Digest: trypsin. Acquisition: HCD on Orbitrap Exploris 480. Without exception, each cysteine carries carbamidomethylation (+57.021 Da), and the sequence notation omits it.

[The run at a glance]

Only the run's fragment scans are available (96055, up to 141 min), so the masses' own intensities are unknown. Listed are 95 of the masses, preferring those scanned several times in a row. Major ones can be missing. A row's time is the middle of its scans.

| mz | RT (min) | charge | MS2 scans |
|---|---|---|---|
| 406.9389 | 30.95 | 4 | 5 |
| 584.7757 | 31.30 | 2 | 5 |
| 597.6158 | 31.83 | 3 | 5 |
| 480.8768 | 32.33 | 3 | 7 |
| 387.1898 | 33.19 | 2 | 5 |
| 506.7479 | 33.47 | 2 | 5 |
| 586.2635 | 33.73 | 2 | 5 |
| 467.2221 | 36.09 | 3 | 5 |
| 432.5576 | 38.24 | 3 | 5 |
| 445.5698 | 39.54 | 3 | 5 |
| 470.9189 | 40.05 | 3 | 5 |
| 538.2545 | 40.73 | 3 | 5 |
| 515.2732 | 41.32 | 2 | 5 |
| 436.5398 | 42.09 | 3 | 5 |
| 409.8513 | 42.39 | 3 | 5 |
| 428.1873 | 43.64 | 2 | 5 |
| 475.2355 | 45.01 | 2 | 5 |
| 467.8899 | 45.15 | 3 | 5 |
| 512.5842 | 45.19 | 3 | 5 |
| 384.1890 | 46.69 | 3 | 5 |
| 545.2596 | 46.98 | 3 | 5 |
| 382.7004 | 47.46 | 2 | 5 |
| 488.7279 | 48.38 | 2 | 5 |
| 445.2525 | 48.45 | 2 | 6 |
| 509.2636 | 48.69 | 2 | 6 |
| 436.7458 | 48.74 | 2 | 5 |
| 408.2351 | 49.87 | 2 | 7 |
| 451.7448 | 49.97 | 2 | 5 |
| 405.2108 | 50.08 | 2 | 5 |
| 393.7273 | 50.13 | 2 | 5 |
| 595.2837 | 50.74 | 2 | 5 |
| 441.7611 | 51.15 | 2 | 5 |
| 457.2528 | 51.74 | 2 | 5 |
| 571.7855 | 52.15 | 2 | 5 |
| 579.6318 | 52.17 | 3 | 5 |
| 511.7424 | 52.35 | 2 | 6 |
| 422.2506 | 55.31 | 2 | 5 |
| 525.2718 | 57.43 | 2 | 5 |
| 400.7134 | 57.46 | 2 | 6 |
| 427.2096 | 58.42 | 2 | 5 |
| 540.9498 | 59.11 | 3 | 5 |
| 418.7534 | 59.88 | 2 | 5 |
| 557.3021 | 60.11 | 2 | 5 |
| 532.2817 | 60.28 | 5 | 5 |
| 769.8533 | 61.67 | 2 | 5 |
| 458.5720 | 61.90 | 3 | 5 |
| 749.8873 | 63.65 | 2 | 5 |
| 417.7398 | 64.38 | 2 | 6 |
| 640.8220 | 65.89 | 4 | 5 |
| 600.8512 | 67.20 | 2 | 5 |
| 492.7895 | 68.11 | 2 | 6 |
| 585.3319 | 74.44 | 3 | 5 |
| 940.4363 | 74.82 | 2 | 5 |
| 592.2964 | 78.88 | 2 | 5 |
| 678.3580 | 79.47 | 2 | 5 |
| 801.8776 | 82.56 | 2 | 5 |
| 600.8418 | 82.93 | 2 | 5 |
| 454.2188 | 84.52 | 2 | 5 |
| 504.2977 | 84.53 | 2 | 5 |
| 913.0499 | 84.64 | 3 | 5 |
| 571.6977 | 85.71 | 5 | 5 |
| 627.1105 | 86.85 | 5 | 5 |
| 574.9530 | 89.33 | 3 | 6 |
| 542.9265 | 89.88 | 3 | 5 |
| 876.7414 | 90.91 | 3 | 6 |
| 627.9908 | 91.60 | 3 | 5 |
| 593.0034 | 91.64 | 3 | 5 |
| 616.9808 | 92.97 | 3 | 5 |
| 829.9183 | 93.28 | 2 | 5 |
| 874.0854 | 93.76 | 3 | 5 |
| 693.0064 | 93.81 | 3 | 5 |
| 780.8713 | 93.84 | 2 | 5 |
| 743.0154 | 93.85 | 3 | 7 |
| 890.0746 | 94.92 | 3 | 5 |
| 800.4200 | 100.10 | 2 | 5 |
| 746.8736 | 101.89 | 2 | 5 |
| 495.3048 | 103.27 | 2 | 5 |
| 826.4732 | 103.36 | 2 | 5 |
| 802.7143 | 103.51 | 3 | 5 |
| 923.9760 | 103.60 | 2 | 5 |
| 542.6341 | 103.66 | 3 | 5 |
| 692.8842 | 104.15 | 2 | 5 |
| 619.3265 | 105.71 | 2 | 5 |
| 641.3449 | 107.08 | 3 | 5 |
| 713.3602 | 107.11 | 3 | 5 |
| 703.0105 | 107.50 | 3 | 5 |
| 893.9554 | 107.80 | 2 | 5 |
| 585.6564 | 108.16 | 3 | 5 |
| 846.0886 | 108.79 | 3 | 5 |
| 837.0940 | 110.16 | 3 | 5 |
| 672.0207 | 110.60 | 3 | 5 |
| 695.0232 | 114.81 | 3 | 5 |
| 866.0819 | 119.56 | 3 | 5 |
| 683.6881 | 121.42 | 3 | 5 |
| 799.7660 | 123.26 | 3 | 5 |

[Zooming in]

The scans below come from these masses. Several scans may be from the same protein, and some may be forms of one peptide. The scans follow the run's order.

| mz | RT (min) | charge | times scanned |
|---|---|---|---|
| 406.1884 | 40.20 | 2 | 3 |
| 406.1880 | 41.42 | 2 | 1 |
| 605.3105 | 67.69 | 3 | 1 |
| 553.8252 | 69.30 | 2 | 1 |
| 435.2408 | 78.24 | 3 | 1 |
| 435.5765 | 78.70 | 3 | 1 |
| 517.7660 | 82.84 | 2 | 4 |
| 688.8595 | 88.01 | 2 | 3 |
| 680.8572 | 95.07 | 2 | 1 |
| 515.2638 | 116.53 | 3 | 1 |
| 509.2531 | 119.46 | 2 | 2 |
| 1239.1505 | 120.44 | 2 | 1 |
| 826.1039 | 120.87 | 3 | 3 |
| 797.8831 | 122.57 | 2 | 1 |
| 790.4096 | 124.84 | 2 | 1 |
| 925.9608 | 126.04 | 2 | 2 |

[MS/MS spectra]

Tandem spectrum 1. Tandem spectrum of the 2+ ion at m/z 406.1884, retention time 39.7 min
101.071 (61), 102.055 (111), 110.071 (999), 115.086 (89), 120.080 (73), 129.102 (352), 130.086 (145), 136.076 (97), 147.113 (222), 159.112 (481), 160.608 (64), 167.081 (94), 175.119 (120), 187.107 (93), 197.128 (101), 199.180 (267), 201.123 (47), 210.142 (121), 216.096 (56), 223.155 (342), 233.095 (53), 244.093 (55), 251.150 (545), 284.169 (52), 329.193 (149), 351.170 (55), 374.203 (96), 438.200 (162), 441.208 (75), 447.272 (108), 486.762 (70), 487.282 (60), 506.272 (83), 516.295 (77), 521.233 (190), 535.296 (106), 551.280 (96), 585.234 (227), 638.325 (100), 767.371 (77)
Best candidate: EMLSGM(ox)K
How sure: probable, 90%
From: Alanine dehydrogenase (aldA, Q1MHV1, Rhizobium johnstonii)
Annotation: {"a1": 102.055, "y1-H2O": 129.102, "y1-NH3": 130.086, "y1": 147.113, "a2": 233.095, "y3": 351.170, "y4-CH4SO": 374.203, "y4": 438.200, "y5": 551.280}

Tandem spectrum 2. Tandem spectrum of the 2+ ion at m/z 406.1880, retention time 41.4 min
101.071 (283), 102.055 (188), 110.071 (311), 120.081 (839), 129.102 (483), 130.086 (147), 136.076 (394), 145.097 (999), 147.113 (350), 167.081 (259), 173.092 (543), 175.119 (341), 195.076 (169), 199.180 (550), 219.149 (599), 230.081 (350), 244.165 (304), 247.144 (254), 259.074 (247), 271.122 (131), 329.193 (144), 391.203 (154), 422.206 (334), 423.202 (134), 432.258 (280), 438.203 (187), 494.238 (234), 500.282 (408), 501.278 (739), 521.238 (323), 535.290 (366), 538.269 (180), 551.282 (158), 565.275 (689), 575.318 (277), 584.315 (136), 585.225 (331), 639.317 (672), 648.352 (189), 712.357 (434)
Best candidate: EM(ox)LSGMK
How sure: probable, 85%
Other candidates: something unlisted, outside chance, 15%
From: Alanine dehydrogenase (aldA, Q1MHV1, Rhizobium johnstonii)
Annotation: {"a1": 102.055, "y1-H2O": 129.102, "y1-NH3": 130.086, "y1": 147.113, "b2-H2O": 259.074, "y4": 422.206, "y5": 535.290}

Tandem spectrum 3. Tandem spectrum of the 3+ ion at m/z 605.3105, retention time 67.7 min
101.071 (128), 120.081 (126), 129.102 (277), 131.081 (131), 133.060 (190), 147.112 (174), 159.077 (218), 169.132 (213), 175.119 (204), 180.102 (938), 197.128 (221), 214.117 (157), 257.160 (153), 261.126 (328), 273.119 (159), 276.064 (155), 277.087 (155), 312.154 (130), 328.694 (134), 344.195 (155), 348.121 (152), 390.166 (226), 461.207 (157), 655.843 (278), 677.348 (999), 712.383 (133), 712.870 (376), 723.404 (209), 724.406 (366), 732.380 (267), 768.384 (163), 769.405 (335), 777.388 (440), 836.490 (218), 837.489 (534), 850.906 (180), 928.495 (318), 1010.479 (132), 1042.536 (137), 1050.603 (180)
Best candidate: KQEIKVDSNDFYSIK
How sure: outside chance, 30%
Other candidates: TGSGSIVEERSAAKQHR as its M+1 isotope, outside chance, 10%; something unlisted, uncertain, 60%
More than one peptide fits the precursor and some of the fragments.
From: TonB-dependent receptor (GAN75_27155, A0A7J5JES6, Bacteroides thetaiotaomicron), if the peptide is right
Annotation for the leading candidate: {"imm Q": 101.071, "b2-H2O²⁺": 120.081, "y1-H2O": 129.102, "y1": 147.112, "b2": 257.160, "b8": 928.495, "b9": 1042.536}

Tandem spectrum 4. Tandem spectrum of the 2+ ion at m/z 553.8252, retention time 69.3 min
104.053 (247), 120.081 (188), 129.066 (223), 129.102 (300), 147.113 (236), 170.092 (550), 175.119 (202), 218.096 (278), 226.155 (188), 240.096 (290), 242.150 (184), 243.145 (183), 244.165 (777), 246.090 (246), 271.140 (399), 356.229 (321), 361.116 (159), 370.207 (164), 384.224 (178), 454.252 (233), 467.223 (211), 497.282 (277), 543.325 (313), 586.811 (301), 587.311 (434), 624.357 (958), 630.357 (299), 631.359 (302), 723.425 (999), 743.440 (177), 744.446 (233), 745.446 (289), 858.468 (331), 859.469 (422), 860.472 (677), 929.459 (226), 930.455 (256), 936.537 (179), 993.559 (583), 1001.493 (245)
Best candidate: IGGGVVGLHAAR
How sure: secure, 99%
From: Alanine dehydrogenase (aldA, Q1MHV1, Rhizobium johnstonii)
Annotation: {"y1": 175.119, "internal-GGGV": 271.140, "a5": 356.229, "b5": 384.224, "y4": 454.252, "y11²⁺": 497.282, "y6": 624.357, "y7": 723.425, "y10": 936.537, "y11": 993.559}

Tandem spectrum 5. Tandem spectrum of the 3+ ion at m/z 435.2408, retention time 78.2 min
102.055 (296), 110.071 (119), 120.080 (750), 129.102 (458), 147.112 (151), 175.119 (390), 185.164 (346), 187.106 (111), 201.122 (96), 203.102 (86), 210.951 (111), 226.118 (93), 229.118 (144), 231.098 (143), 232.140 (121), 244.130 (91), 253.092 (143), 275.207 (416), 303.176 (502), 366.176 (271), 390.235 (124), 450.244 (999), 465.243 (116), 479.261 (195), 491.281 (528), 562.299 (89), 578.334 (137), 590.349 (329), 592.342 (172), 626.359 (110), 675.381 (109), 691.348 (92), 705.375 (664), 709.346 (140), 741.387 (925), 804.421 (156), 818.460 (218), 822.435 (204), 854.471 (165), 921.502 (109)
Best candidate: LRQLDDIFAGR
How sure: secure, 99%
From: Alanine dehydrogenase (aldA, Q1MHV1, Rhizobium johnstonii)
Annotation: {"imm F": 120.080, "y1": 175.119, "y2": 232.140, "y3": 303.176, "y4": 450.244, "b5": 626.359, "b6": 741.387, "b7": 854.471}
Another precursor seems to contribute: VIDHLLTEIDVTDKK, charge 4, m/z 435.49; its peaks: y1 147.112, y2 275.207, y3 390.235, b4 465.243, y4 491.281, y5 590.349, y6 705.375, y7 818.460, b8 921.502

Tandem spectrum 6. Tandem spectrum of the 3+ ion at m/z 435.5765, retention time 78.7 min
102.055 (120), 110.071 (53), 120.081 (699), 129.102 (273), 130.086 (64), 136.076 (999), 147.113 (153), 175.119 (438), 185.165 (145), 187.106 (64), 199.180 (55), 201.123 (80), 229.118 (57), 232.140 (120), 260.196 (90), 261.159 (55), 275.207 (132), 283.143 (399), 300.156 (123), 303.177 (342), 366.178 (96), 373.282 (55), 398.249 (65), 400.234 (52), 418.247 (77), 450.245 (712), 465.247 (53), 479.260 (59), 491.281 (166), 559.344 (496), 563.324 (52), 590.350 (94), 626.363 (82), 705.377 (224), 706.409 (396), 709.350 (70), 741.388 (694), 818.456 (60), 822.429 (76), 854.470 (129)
Best candidate: LRQLDDIFAGR as its M+1 isotope
How sure: secure, 99%
From: Alanine dehydrogenase (aldA, Q1MHV1, Rhizobium johnstonii)
Annotation: {"imm F": 120.081, "y1": 175.119, "internal-LD-CO": 201.123, "internal-LD": 229.118, "y2": 232.140, "internal-IF": 261.159, "y3": 303.177, "b3": 398.249, "y4": 450.245, "y5": 563.324, "b5": 626.363, "b6": 741.388, "b7": 854.470}

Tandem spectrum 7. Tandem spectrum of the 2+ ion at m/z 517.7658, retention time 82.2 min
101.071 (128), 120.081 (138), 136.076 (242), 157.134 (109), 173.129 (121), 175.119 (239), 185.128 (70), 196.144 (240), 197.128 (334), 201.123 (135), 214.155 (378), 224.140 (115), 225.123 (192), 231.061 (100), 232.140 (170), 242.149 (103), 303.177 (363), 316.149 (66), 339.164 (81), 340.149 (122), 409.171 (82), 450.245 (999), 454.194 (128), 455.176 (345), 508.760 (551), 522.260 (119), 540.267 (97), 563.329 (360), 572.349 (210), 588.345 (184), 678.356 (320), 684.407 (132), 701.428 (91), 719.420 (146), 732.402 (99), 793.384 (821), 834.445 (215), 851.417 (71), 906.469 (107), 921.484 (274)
Relative to scan 5, this peptide measures about 269.18 Da lighter. Recurring here: scan 5's y1, y2, y3 and y4.
Best candidate: QLDDIFAGR
How sure: secure, 99%
From: Alanine dehydrogenase (aldA, Q1MHV1, Rhizobium johnstonii)
Annotation: {"a1": 101.071, "imm F": 120.081, "y1": 175.119, "a2": 214.155, "b2-H2O": 224.140, "b2-NH3": 225.123, "internal-DD": 231.061, "y2": 232.140, "b2": 242.149, "y3": 303.177, "b3-H2O": 339.164, "b3-NH3": 340.149, "y4": 450.245, "b4-H2O": 454.194, "b4-NH3": 455.176, "parent-H2O²⁺": 508.760, "y5": 563.329, "y6": 678.356, "y7": 793.384, "y8": 906.469}
Another precursor seems to contribute: LSDFGVQLR, charge 2, m/z 517.79; its peaks: b2 201.123, b3 316.149, y5 572.349, y6 719.420, y7 834.445

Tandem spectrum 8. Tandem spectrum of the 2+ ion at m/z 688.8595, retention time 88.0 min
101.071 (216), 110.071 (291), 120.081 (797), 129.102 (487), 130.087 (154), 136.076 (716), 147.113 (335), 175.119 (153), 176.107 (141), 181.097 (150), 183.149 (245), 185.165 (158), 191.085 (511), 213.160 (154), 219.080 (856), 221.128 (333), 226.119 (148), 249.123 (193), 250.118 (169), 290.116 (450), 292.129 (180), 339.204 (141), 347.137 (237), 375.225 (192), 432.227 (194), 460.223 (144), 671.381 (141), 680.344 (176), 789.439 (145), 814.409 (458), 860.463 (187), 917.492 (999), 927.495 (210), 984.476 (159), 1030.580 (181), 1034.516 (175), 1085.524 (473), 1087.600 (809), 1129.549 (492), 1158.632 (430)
Best candidate: M(ox)AAGLGADVSILDK
How sure: secure, 99%
From: Alanine dehydrogenase (aldA, Q1MHV1, Rhizobium johnstonii)
Annotation: {"y1-H2O": 129.102, "y1-NH3": 130.087, "y1": 147.113, "a2": 191.085, "b2": 219.080, "b3-CH4SO": 226.119, "b3": 290.116, "b4": 347.137, "y3": 375.225, "a5": 432.227, "b5": 460.223, "parent-NH3²⁺": 680.344, "y7": 789.439, "y8": 860.463, "y9": 917.492, "b11-H2O": 984.476, "y10": 1030.580, "y11": 1087.600, "y12": 1158.632}

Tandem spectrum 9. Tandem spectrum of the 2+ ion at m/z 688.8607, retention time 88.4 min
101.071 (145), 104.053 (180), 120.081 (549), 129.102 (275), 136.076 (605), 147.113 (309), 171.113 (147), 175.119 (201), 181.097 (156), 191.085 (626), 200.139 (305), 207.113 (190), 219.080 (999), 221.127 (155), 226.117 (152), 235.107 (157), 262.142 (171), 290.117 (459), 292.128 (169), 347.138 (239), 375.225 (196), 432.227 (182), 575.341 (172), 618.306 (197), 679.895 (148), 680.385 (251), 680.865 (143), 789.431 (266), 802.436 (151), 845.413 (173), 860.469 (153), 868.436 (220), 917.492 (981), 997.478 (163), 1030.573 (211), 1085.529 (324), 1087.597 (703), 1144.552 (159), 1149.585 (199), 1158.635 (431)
The same precursor as scan 8 and at about the same time. Recurring here: scan 8's y1, y3, y7, y8, y9, y10, y11 and y12.
Best candidate: M(ox)AAGLGADVSILDK
How sure: secure, 99%
From: Alanine dehydrogenase (aldA, Q1MHV1, Rhizobium johnstonii)
Annotation: {"imm M": 104.053, "y1-H2O": 129.102, "y1": 147.113, "internal-GL": 171.113, "a2": 191.085, "b2": 219.080, "b3-CH4SO": 226.117, "y2": 262.142, "b3": 290.117, "b4": 347.138, "y3": 375.225, "y5": 575.341, "y7": 789.431, "y8": 860.469, "y9": 917.492, "y10": 1030.573, "y11": 1087.597, "y12": 1158.635}

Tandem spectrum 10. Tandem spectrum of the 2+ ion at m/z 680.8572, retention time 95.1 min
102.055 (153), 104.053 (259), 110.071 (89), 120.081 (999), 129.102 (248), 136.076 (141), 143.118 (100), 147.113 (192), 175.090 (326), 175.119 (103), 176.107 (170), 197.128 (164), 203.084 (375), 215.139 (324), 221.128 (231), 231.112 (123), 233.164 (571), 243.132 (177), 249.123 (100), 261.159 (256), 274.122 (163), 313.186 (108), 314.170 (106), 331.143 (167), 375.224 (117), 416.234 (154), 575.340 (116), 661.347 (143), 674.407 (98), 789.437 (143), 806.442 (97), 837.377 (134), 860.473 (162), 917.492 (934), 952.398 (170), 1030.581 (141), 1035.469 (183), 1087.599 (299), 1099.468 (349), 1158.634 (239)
Relative to scan 8, the neutral mass is about 16.00 Da lighter. The peaks in common include scan 8's y1, y3, y7, y8, y9, y10, y11 and y12.
Best candidate: MAAGLGADVSILDK
How sure: secure, 99%
From: Alanine dehydrogenase (aldA, Q1MHV1, Rhizobium johnstonii)
Annotation: {"imm M": 104.053, "y1-H2O": 129.102, "y1": 147.113, "a2": 175.090, "b2": 203.084, "b3": 274.122, "internal-AAGL": 313.186, "b4": 331.143, "y3": 375.224, "y5": 575.340, "y6": 674.407, "y7": 789.437, "y8": 860.473, "y9": 917.492, "y10": 1030.581, "y11": 1087.599, "y12": 1158.634}

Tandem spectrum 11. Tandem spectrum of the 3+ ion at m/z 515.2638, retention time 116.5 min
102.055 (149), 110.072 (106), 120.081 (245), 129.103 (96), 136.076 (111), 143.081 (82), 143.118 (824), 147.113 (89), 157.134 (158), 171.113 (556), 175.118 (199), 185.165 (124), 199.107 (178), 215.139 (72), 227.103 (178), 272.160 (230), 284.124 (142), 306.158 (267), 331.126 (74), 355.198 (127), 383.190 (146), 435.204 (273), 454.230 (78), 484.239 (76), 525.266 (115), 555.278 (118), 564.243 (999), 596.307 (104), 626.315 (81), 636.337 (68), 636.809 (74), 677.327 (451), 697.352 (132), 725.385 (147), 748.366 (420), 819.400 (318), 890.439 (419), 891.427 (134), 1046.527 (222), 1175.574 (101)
Best candidate: GITPEGVAAAIEEMR
How sure: secure, 99%
From: Nicotinamidase (pncA, Q1ME59, Rhizobium johnstonii)
Annotation: {"imm E": 102.055, "internal-AA": 143.081, "a2": 143.118, "b2": 171.113, "y1": 175.118, "internal-TP": 199.107, "internal-IT": 215.139, "internal-PE": 227.103, "b3": 272.160, "internal-PEG": 284.124, "y2": 306.158, "internal-PEGV": 383.190, "y3": 435.204, "internal-PEGVA": 454.230, "internal-PEGVAA": 525.266, "b6": 555.278, "y4": 564.243, "b7-H2O": 636.337, "y12²⁺": 636.809, "y5": 677.327, "b8": 725.385, "y6": 748.366, "y7": 819.400, "y8": 890.439, "y10": 1046.527, "y11": 1175.574}

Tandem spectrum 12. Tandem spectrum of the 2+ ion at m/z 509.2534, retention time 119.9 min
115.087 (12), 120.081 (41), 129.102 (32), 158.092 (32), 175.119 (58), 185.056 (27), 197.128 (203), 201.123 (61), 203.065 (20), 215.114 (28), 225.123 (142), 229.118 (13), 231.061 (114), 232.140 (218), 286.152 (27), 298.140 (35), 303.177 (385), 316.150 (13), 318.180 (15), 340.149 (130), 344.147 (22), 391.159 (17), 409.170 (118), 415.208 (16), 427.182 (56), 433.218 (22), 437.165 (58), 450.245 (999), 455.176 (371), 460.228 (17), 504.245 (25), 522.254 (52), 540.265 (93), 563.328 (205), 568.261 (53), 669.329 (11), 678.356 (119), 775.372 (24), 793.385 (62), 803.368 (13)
Against scan 7, this peptide measures about 17.02 Da lighter. Recurring here: that scan's y1, y2, y3, y4, y5, y6 and y7. Shifted by that mass: that scan's b2 to 225.123.
Best candidate: (pyro)-QLDDIFAGR
How sure: secure, 99%
From: Alanine dehydrogenase (aldA, Q1MHV1, Rhizobium johnstonii)
Annotation: {"imm F": 120.081, "y1-NH3": 158.092, "y1": 175.119, "a2": 197.128, "internal-LD-CO": 201.123, "internal-DD-CO": 203.065, "y2-NH3": 215.114, "b2": 225.123, "internal-LD": 229.118, "internal-DD": 231.061, "y2": 232.140, "y3-NH3": 286.152, "y3": 303.177, "b3": 340.149, "internal-LDD": 344.147, "a4": 427.182, "y4-NH3": 433.218, "b4-H2O": 437.165, "y4": 450.245, "b4": 455.176, "a5": 540.265, "y5": 563.328, "b5": 568.261, "y6": 678.356, "y7-H2O": 775.372, "y7": 793.385}

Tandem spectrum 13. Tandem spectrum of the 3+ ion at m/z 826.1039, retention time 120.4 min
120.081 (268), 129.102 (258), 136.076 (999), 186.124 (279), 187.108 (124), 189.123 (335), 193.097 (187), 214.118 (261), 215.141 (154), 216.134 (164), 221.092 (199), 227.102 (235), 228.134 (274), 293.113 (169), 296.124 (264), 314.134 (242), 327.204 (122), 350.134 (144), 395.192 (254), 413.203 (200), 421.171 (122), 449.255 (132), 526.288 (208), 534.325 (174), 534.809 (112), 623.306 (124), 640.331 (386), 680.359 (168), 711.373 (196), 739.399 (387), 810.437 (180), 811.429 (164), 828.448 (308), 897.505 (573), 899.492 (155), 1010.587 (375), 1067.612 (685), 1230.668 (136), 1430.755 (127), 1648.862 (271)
Best candidate: ITSKPVAEALGYEAFAPESVLNVA
How sure: probable, 90%
From: Alanine dehydrogenase (aldA, Q1MHV1, Rhizobium johnstonii)
Annotation: {"imm F": 120.081, "imm Y": 136.076, "internal-NV-CO": 186.124, "internal-SV": 187.108, "y2": 189.123, "internal-GY-CO": 193.097, "internal-NV": 214.118, "b2": 215.141, "internal-SK": 216.134, "internal-GY": 221.092, "internal-PE": 227.102, "internal-LN": 228.134, "internal-YE": 293.113, "internal-PES-H2O": 296.124, "internal-PES": 314.134, "internal-VLN": 327.204, "internal-GYE": 350.134, "internal-PESV": 413.203, "internal-GYEA": 421.171, "b9²⁺": 449.255, "internal-PESVL": 526.288, "internal-PESVLN": 640.331, "b13²⁺": 680.359, "y8-H2O": 810.437, "y8-NH3": 811.429, "y8": 828.448, "b9": 897.505, "y9": 899.492, "b10": 1010.587, "b11": 1067.612, "b12": 1230.668, "b14": 1430.755, "b16": 1648.862}

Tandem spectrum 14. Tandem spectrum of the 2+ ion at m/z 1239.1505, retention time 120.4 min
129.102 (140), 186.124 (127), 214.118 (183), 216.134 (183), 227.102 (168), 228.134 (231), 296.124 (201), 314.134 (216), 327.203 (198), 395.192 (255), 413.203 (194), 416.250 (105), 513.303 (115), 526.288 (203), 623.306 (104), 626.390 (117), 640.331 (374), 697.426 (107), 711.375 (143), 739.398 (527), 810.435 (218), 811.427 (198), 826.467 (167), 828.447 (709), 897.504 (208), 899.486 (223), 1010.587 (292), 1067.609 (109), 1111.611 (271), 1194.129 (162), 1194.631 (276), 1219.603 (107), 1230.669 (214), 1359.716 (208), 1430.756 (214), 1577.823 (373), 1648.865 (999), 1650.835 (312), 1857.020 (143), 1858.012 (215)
Best candidate: ITSKPVAEALGYEAFAPESVLNVA as its M+1 isotope
How sure: secure, 99%
From: Alanine dehydrogenase (aldA, Q1MHV1, Rhizobium johnstonii)
Annotation: {"internal-NV-CO": 186.124, "internal-NV": 214.118, "internal-SK": 216.134, "internal-PE": 227.102, "internal-LN": 228.134, "internal-PES-H2O": 296.124, "internal-PES": 314.134, "internal-VLN": 327.203, "internal-PESV": 413.203, "y4": 416.250, "internal-PESVL": 526.288, "b6": 626.390, "internal-PESVLN": 640.331, "b7": 697.426, "y8-H2O": 810.435, "y8-NH3": 811.427, "b8": 826.467, "y8": 828.447, "b9": 897.504, "y9": 899.486, "b10": 1010.587, "b11": 1067.609, "b23²⁺": 1194.129, "b23²⁺ M+1": 1194.631, "b12": 1230.669, "b13": 1359.716, "b14": 1430.756, "b15": 1577.823, "b16": 1648.865, "y16": 1650.835}

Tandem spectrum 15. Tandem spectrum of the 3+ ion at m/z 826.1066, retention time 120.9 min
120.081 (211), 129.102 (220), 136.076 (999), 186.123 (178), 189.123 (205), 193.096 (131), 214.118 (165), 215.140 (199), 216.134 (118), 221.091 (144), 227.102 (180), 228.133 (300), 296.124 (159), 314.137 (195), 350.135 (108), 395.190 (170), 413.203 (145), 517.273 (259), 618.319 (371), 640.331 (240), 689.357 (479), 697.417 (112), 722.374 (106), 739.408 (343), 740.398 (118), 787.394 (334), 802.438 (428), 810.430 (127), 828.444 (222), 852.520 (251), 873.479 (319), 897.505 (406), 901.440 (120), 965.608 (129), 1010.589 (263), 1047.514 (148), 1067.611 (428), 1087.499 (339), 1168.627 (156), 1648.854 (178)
The same precursor as scan 13 and at about the same time. The peaks in common include that scan's b2, b9, b10, b11, b16, y2 and y8.
Best candidate: ITSKPVAEALGYEAFAPESVLNVA
How sure: probable, 90%
From: Alanine dehydrogenase (aldA, Q1MHV1, Rhizobium johnstonii)
Annotation: {"imm F": 120.081, "imm Y": 136.076, "y2": 189.123, "b2": 215.140, "internal-PES-H2O": 296.124, "internal-PES": 314.137, "internal-GYE": 350.135, "internal-PESV": 413.203, "internal-PESVLN": 640.331, "b7": 697.417, "y8-H2O": 810.430, "y8": 828.444, "b9": 897.505, "b10": 1010.589, "b11": 1067.611, "b16": 1648.854}

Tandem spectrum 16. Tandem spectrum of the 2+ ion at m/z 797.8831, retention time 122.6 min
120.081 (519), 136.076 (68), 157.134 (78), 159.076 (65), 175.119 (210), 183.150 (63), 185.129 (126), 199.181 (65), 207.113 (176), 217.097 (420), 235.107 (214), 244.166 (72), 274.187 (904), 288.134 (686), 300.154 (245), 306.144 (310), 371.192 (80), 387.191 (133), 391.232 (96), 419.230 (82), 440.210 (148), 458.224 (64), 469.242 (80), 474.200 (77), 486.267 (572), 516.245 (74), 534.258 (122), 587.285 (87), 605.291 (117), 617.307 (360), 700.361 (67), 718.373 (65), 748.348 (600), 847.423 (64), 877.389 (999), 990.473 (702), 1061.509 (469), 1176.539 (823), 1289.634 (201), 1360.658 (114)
Best candidate: FSALDALEMMPDVR
How sure: secure, 99%
From: Nicotinamidase (pncA, Q1ME59, Rhizobium johnstonii)
Annotation: {"imm F": 120.081, "internal-AL-CO": 157.134, "internal-SA": 159.076, "y1": 175.119, "internal-AL": 185.129, "a2": 207.113, "b2-H2O": 217.097, "b2": 235.107, "y2": 274.187, "b3-H2O": 288.134, "internal-ALD": 300.154, "b3": 306.144, "internal-ALDA": 371.192, "a4": 391.232, "b4": 419.230, "y4-NH3": 469.242, "y4": 486.267, "b5-H2O": 516.245, "b5": 534.258, "b6-H2O": 587.285, "b6": 605.291, "y5": 617.307, "b7-H2O": 700.361, "b7": 718.373, "y6": 748.348, "b8": 847.423, "y7": 877.389, "y8": 990.473, "y9": 1061.509, "y10": 1176.539, "y12": 1360.658}

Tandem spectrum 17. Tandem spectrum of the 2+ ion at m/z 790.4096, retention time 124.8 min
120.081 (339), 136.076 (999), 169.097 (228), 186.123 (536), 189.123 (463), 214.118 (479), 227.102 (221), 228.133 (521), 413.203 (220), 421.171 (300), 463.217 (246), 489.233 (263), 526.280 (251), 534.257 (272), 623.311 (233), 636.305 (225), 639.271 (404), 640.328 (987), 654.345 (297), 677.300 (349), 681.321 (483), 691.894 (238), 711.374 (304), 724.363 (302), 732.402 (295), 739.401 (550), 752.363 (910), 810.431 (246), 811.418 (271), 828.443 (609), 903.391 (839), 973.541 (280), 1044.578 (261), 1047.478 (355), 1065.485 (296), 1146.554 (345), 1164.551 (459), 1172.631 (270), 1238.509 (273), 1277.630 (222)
Relative to scan 13, this peptide measures about 896.49 Da lighter. Recurring here: that scan's y2 and y8. Moved by the same mass: that scan's b16 to 752.363 (b7 here).
Best candidate: LGYEAFAPESVLNVA
How sure: probable, 90%
From: Alanine dehydrogenase (aldA, Q1MHV1, Rhizobium johnstonii)
Annotation: {"imm F": 120.081, "imm Y": 136.076, "internal-AP": 169.097, "internal-NV-CO": 186.123, "y2": 189.123, "internal-NV": 214.118, "internal-PE": 227.102, "internal-LN": 228.133, "internal-PESV": 413.203, "internal-GYEA": 421.171, "b4": 463.217, "b5": 534.257, "internal-PESVLN": 640.328, "b6": 681.321, "a7": 724.363, "b7": 752.363, "y8-H2O": 810.431, "y8-NH3": 811.418, "y8": 828.443, "b10-H2O": 1047.478, "b10": 1065.485, "b11-H2O": 1146.554, "b11": 1164.551, "b12": 1277.630}

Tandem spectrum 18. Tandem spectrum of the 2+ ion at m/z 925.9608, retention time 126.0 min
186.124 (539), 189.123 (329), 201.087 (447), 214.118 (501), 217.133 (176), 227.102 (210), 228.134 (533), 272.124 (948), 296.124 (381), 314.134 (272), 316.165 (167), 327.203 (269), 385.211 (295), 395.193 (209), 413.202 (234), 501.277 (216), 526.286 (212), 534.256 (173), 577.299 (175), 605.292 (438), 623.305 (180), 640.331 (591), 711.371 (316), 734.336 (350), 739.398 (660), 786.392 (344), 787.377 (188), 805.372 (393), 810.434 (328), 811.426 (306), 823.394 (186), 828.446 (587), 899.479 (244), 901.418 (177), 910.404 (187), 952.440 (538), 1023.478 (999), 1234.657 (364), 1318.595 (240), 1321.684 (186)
Compared with scan 17, the neutral mass is about 271.10 Da heavier. Shared peaks include scan 17's y2 and y8. Moved by the same mass: that scan's b4 to 734.336 (b7 here), b5 to 805.372 (b8 here), b6 to 952.440 (b9 here), b7 to 1023.478 (b10 here).
Best candidate: AEALGYEAFAPESVLNVA
How sure: secure, 99%
From: Alanine dehydrogenase (aldA, Q1MHV1, Rhizobium johnstonii)
Annotation: {"internal-NV-CO": 186.124, "y2": 189.123, "b2": 201.087, "internal-NV": 214.118, "internal-PE": 227.102, "internal-LN": 228.134, "b3": 272.124, "internal-PES-H2O": 296.124, "internal-PES": 314.134, "internal-FAP": 316.165, "internal-VLN": 327.203, "b4": 385.211, "internal-PESV": 413.202, "internal-PESVL": 526.286, "a6": 577.299, "b6": 605.292, "internal-PESVLN": 640.331, "b7": 734.336, "b8": 805.372, "y8-H2O": 810.434, "y8-NH3": 811.426, "y8": 828.446, "y9": 899.479, "b9": 952.440, "b10": 1023.478, "b13-H2O": 1318.595}

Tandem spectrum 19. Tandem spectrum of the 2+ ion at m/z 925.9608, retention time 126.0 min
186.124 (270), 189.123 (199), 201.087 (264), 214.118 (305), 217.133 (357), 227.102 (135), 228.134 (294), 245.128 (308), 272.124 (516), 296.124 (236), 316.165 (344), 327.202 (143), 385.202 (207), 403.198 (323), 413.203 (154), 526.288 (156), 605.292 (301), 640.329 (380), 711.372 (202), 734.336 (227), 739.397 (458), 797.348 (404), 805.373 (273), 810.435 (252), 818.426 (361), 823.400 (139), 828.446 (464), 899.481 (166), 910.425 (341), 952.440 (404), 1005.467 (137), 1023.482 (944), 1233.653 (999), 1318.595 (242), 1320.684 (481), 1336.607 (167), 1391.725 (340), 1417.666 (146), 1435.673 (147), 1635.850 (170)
Same precursor as scan 18 and at about the same time. Shared peaks include that scan's b6, b7, b8, b9, b10, y2, y8 and y9.
Best candidate: AEALGYEAFAPESVLNVA
How sure: secure, 99%
From: Alanine dehydrogenase (aldA, Q1MHV1, Rhizobium johnstonii)
Annotation: {"internal-NV-CO": 186.124, "y2": 189.123, "b2": 201.087, "internal-NV": 214.118, "internal-PE": 227.102, "internal-LN": 228.134, "b3": 272.124, "internal-FAP": 316.165, "internal-VLN": 327.202, "internal-PESV": 413.203, "internal-PESVL": 526.288, "b6": 605.292, "internal-PESVLN": 640.329, "b7": 734.336, "b8": 805.373, "y8-H2O": 810.435, "y8": 828.446, "y9": 899.481, "b9": 952.440, "b10-H2O": 1005.467, "b10": 1023.482, "b13-H2O": 1318.595, "b13": 1336.607, "b14-H2O": 1417.666, "b14": 1435.673}

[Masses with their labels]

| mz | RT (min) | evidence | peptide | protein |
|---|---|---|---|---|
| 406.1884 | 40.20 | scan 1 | EMLSGM(ox)K | aldA |
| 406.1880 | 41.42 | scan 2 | EM(ox)LSGMK | aldA |
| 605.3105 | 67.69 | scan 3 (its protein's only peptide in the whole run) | KQEIKVDSNDFYSIK (only a guess) | TonB-dependent receptor (A0A7J5JES6), if the peptide is right (rests on one peptide) |
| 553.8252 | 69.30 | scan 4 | IGGGVVGLHAAR | aldA |
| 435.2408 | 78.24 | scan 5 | LRQLDDIFAGR | aldA |
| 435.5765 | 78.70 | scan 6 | LRQLDDIFAGR as its M+1 isotope | aldA |
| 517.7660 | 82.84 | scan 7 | QLDDIFAGR | aldA |
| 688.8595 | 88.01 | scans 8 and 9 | M(ox)AAGLGADVSILDK | aldA |
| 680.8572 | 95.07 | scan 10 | MAAGLGADVSILDK | aldA |
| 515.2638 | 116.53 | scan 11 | GITPEGVAAAIEEMR | pncA |
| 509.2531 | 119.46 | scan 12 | (pyro)-QLDDIFAGR | aldA |
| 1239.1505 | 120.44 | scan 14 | ITSKPVAEALGYEAFAPESVLNVA as its M+1 isotope | aldA |
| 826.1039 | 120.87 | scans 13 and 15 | ITSKPVAEALGYEAFAPESVLNVA | aldA |
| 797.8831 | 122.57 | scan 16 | FSALDALEMMPDVR | pncA |
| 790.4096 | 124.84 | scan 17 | LGYEAFAPESVLNVA | aldA |
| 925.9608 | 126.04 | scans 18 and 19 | AEALGYEAFAPESVLNVA | aldA |

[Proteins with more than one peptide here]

- Scans 1, 2, 4, 5, 6, 7, 8, 9, 10, 12, 13, 14, 15, 17, 18 and 19: 8 peptides of Alanine dehydrogenase (aldA, Q1MHV1, Rhizobium johnstonii). These scans cover residues 174-199, 204-214, 253-259 and 349-372 of its 372 residues.
- Scans 11 and 16: 2 peptides of Nicotinamidase (pncA, Q1ME59, Rhizobium johnstonii). These scans cover residues 157-170 and 180-194 of its 209 residues.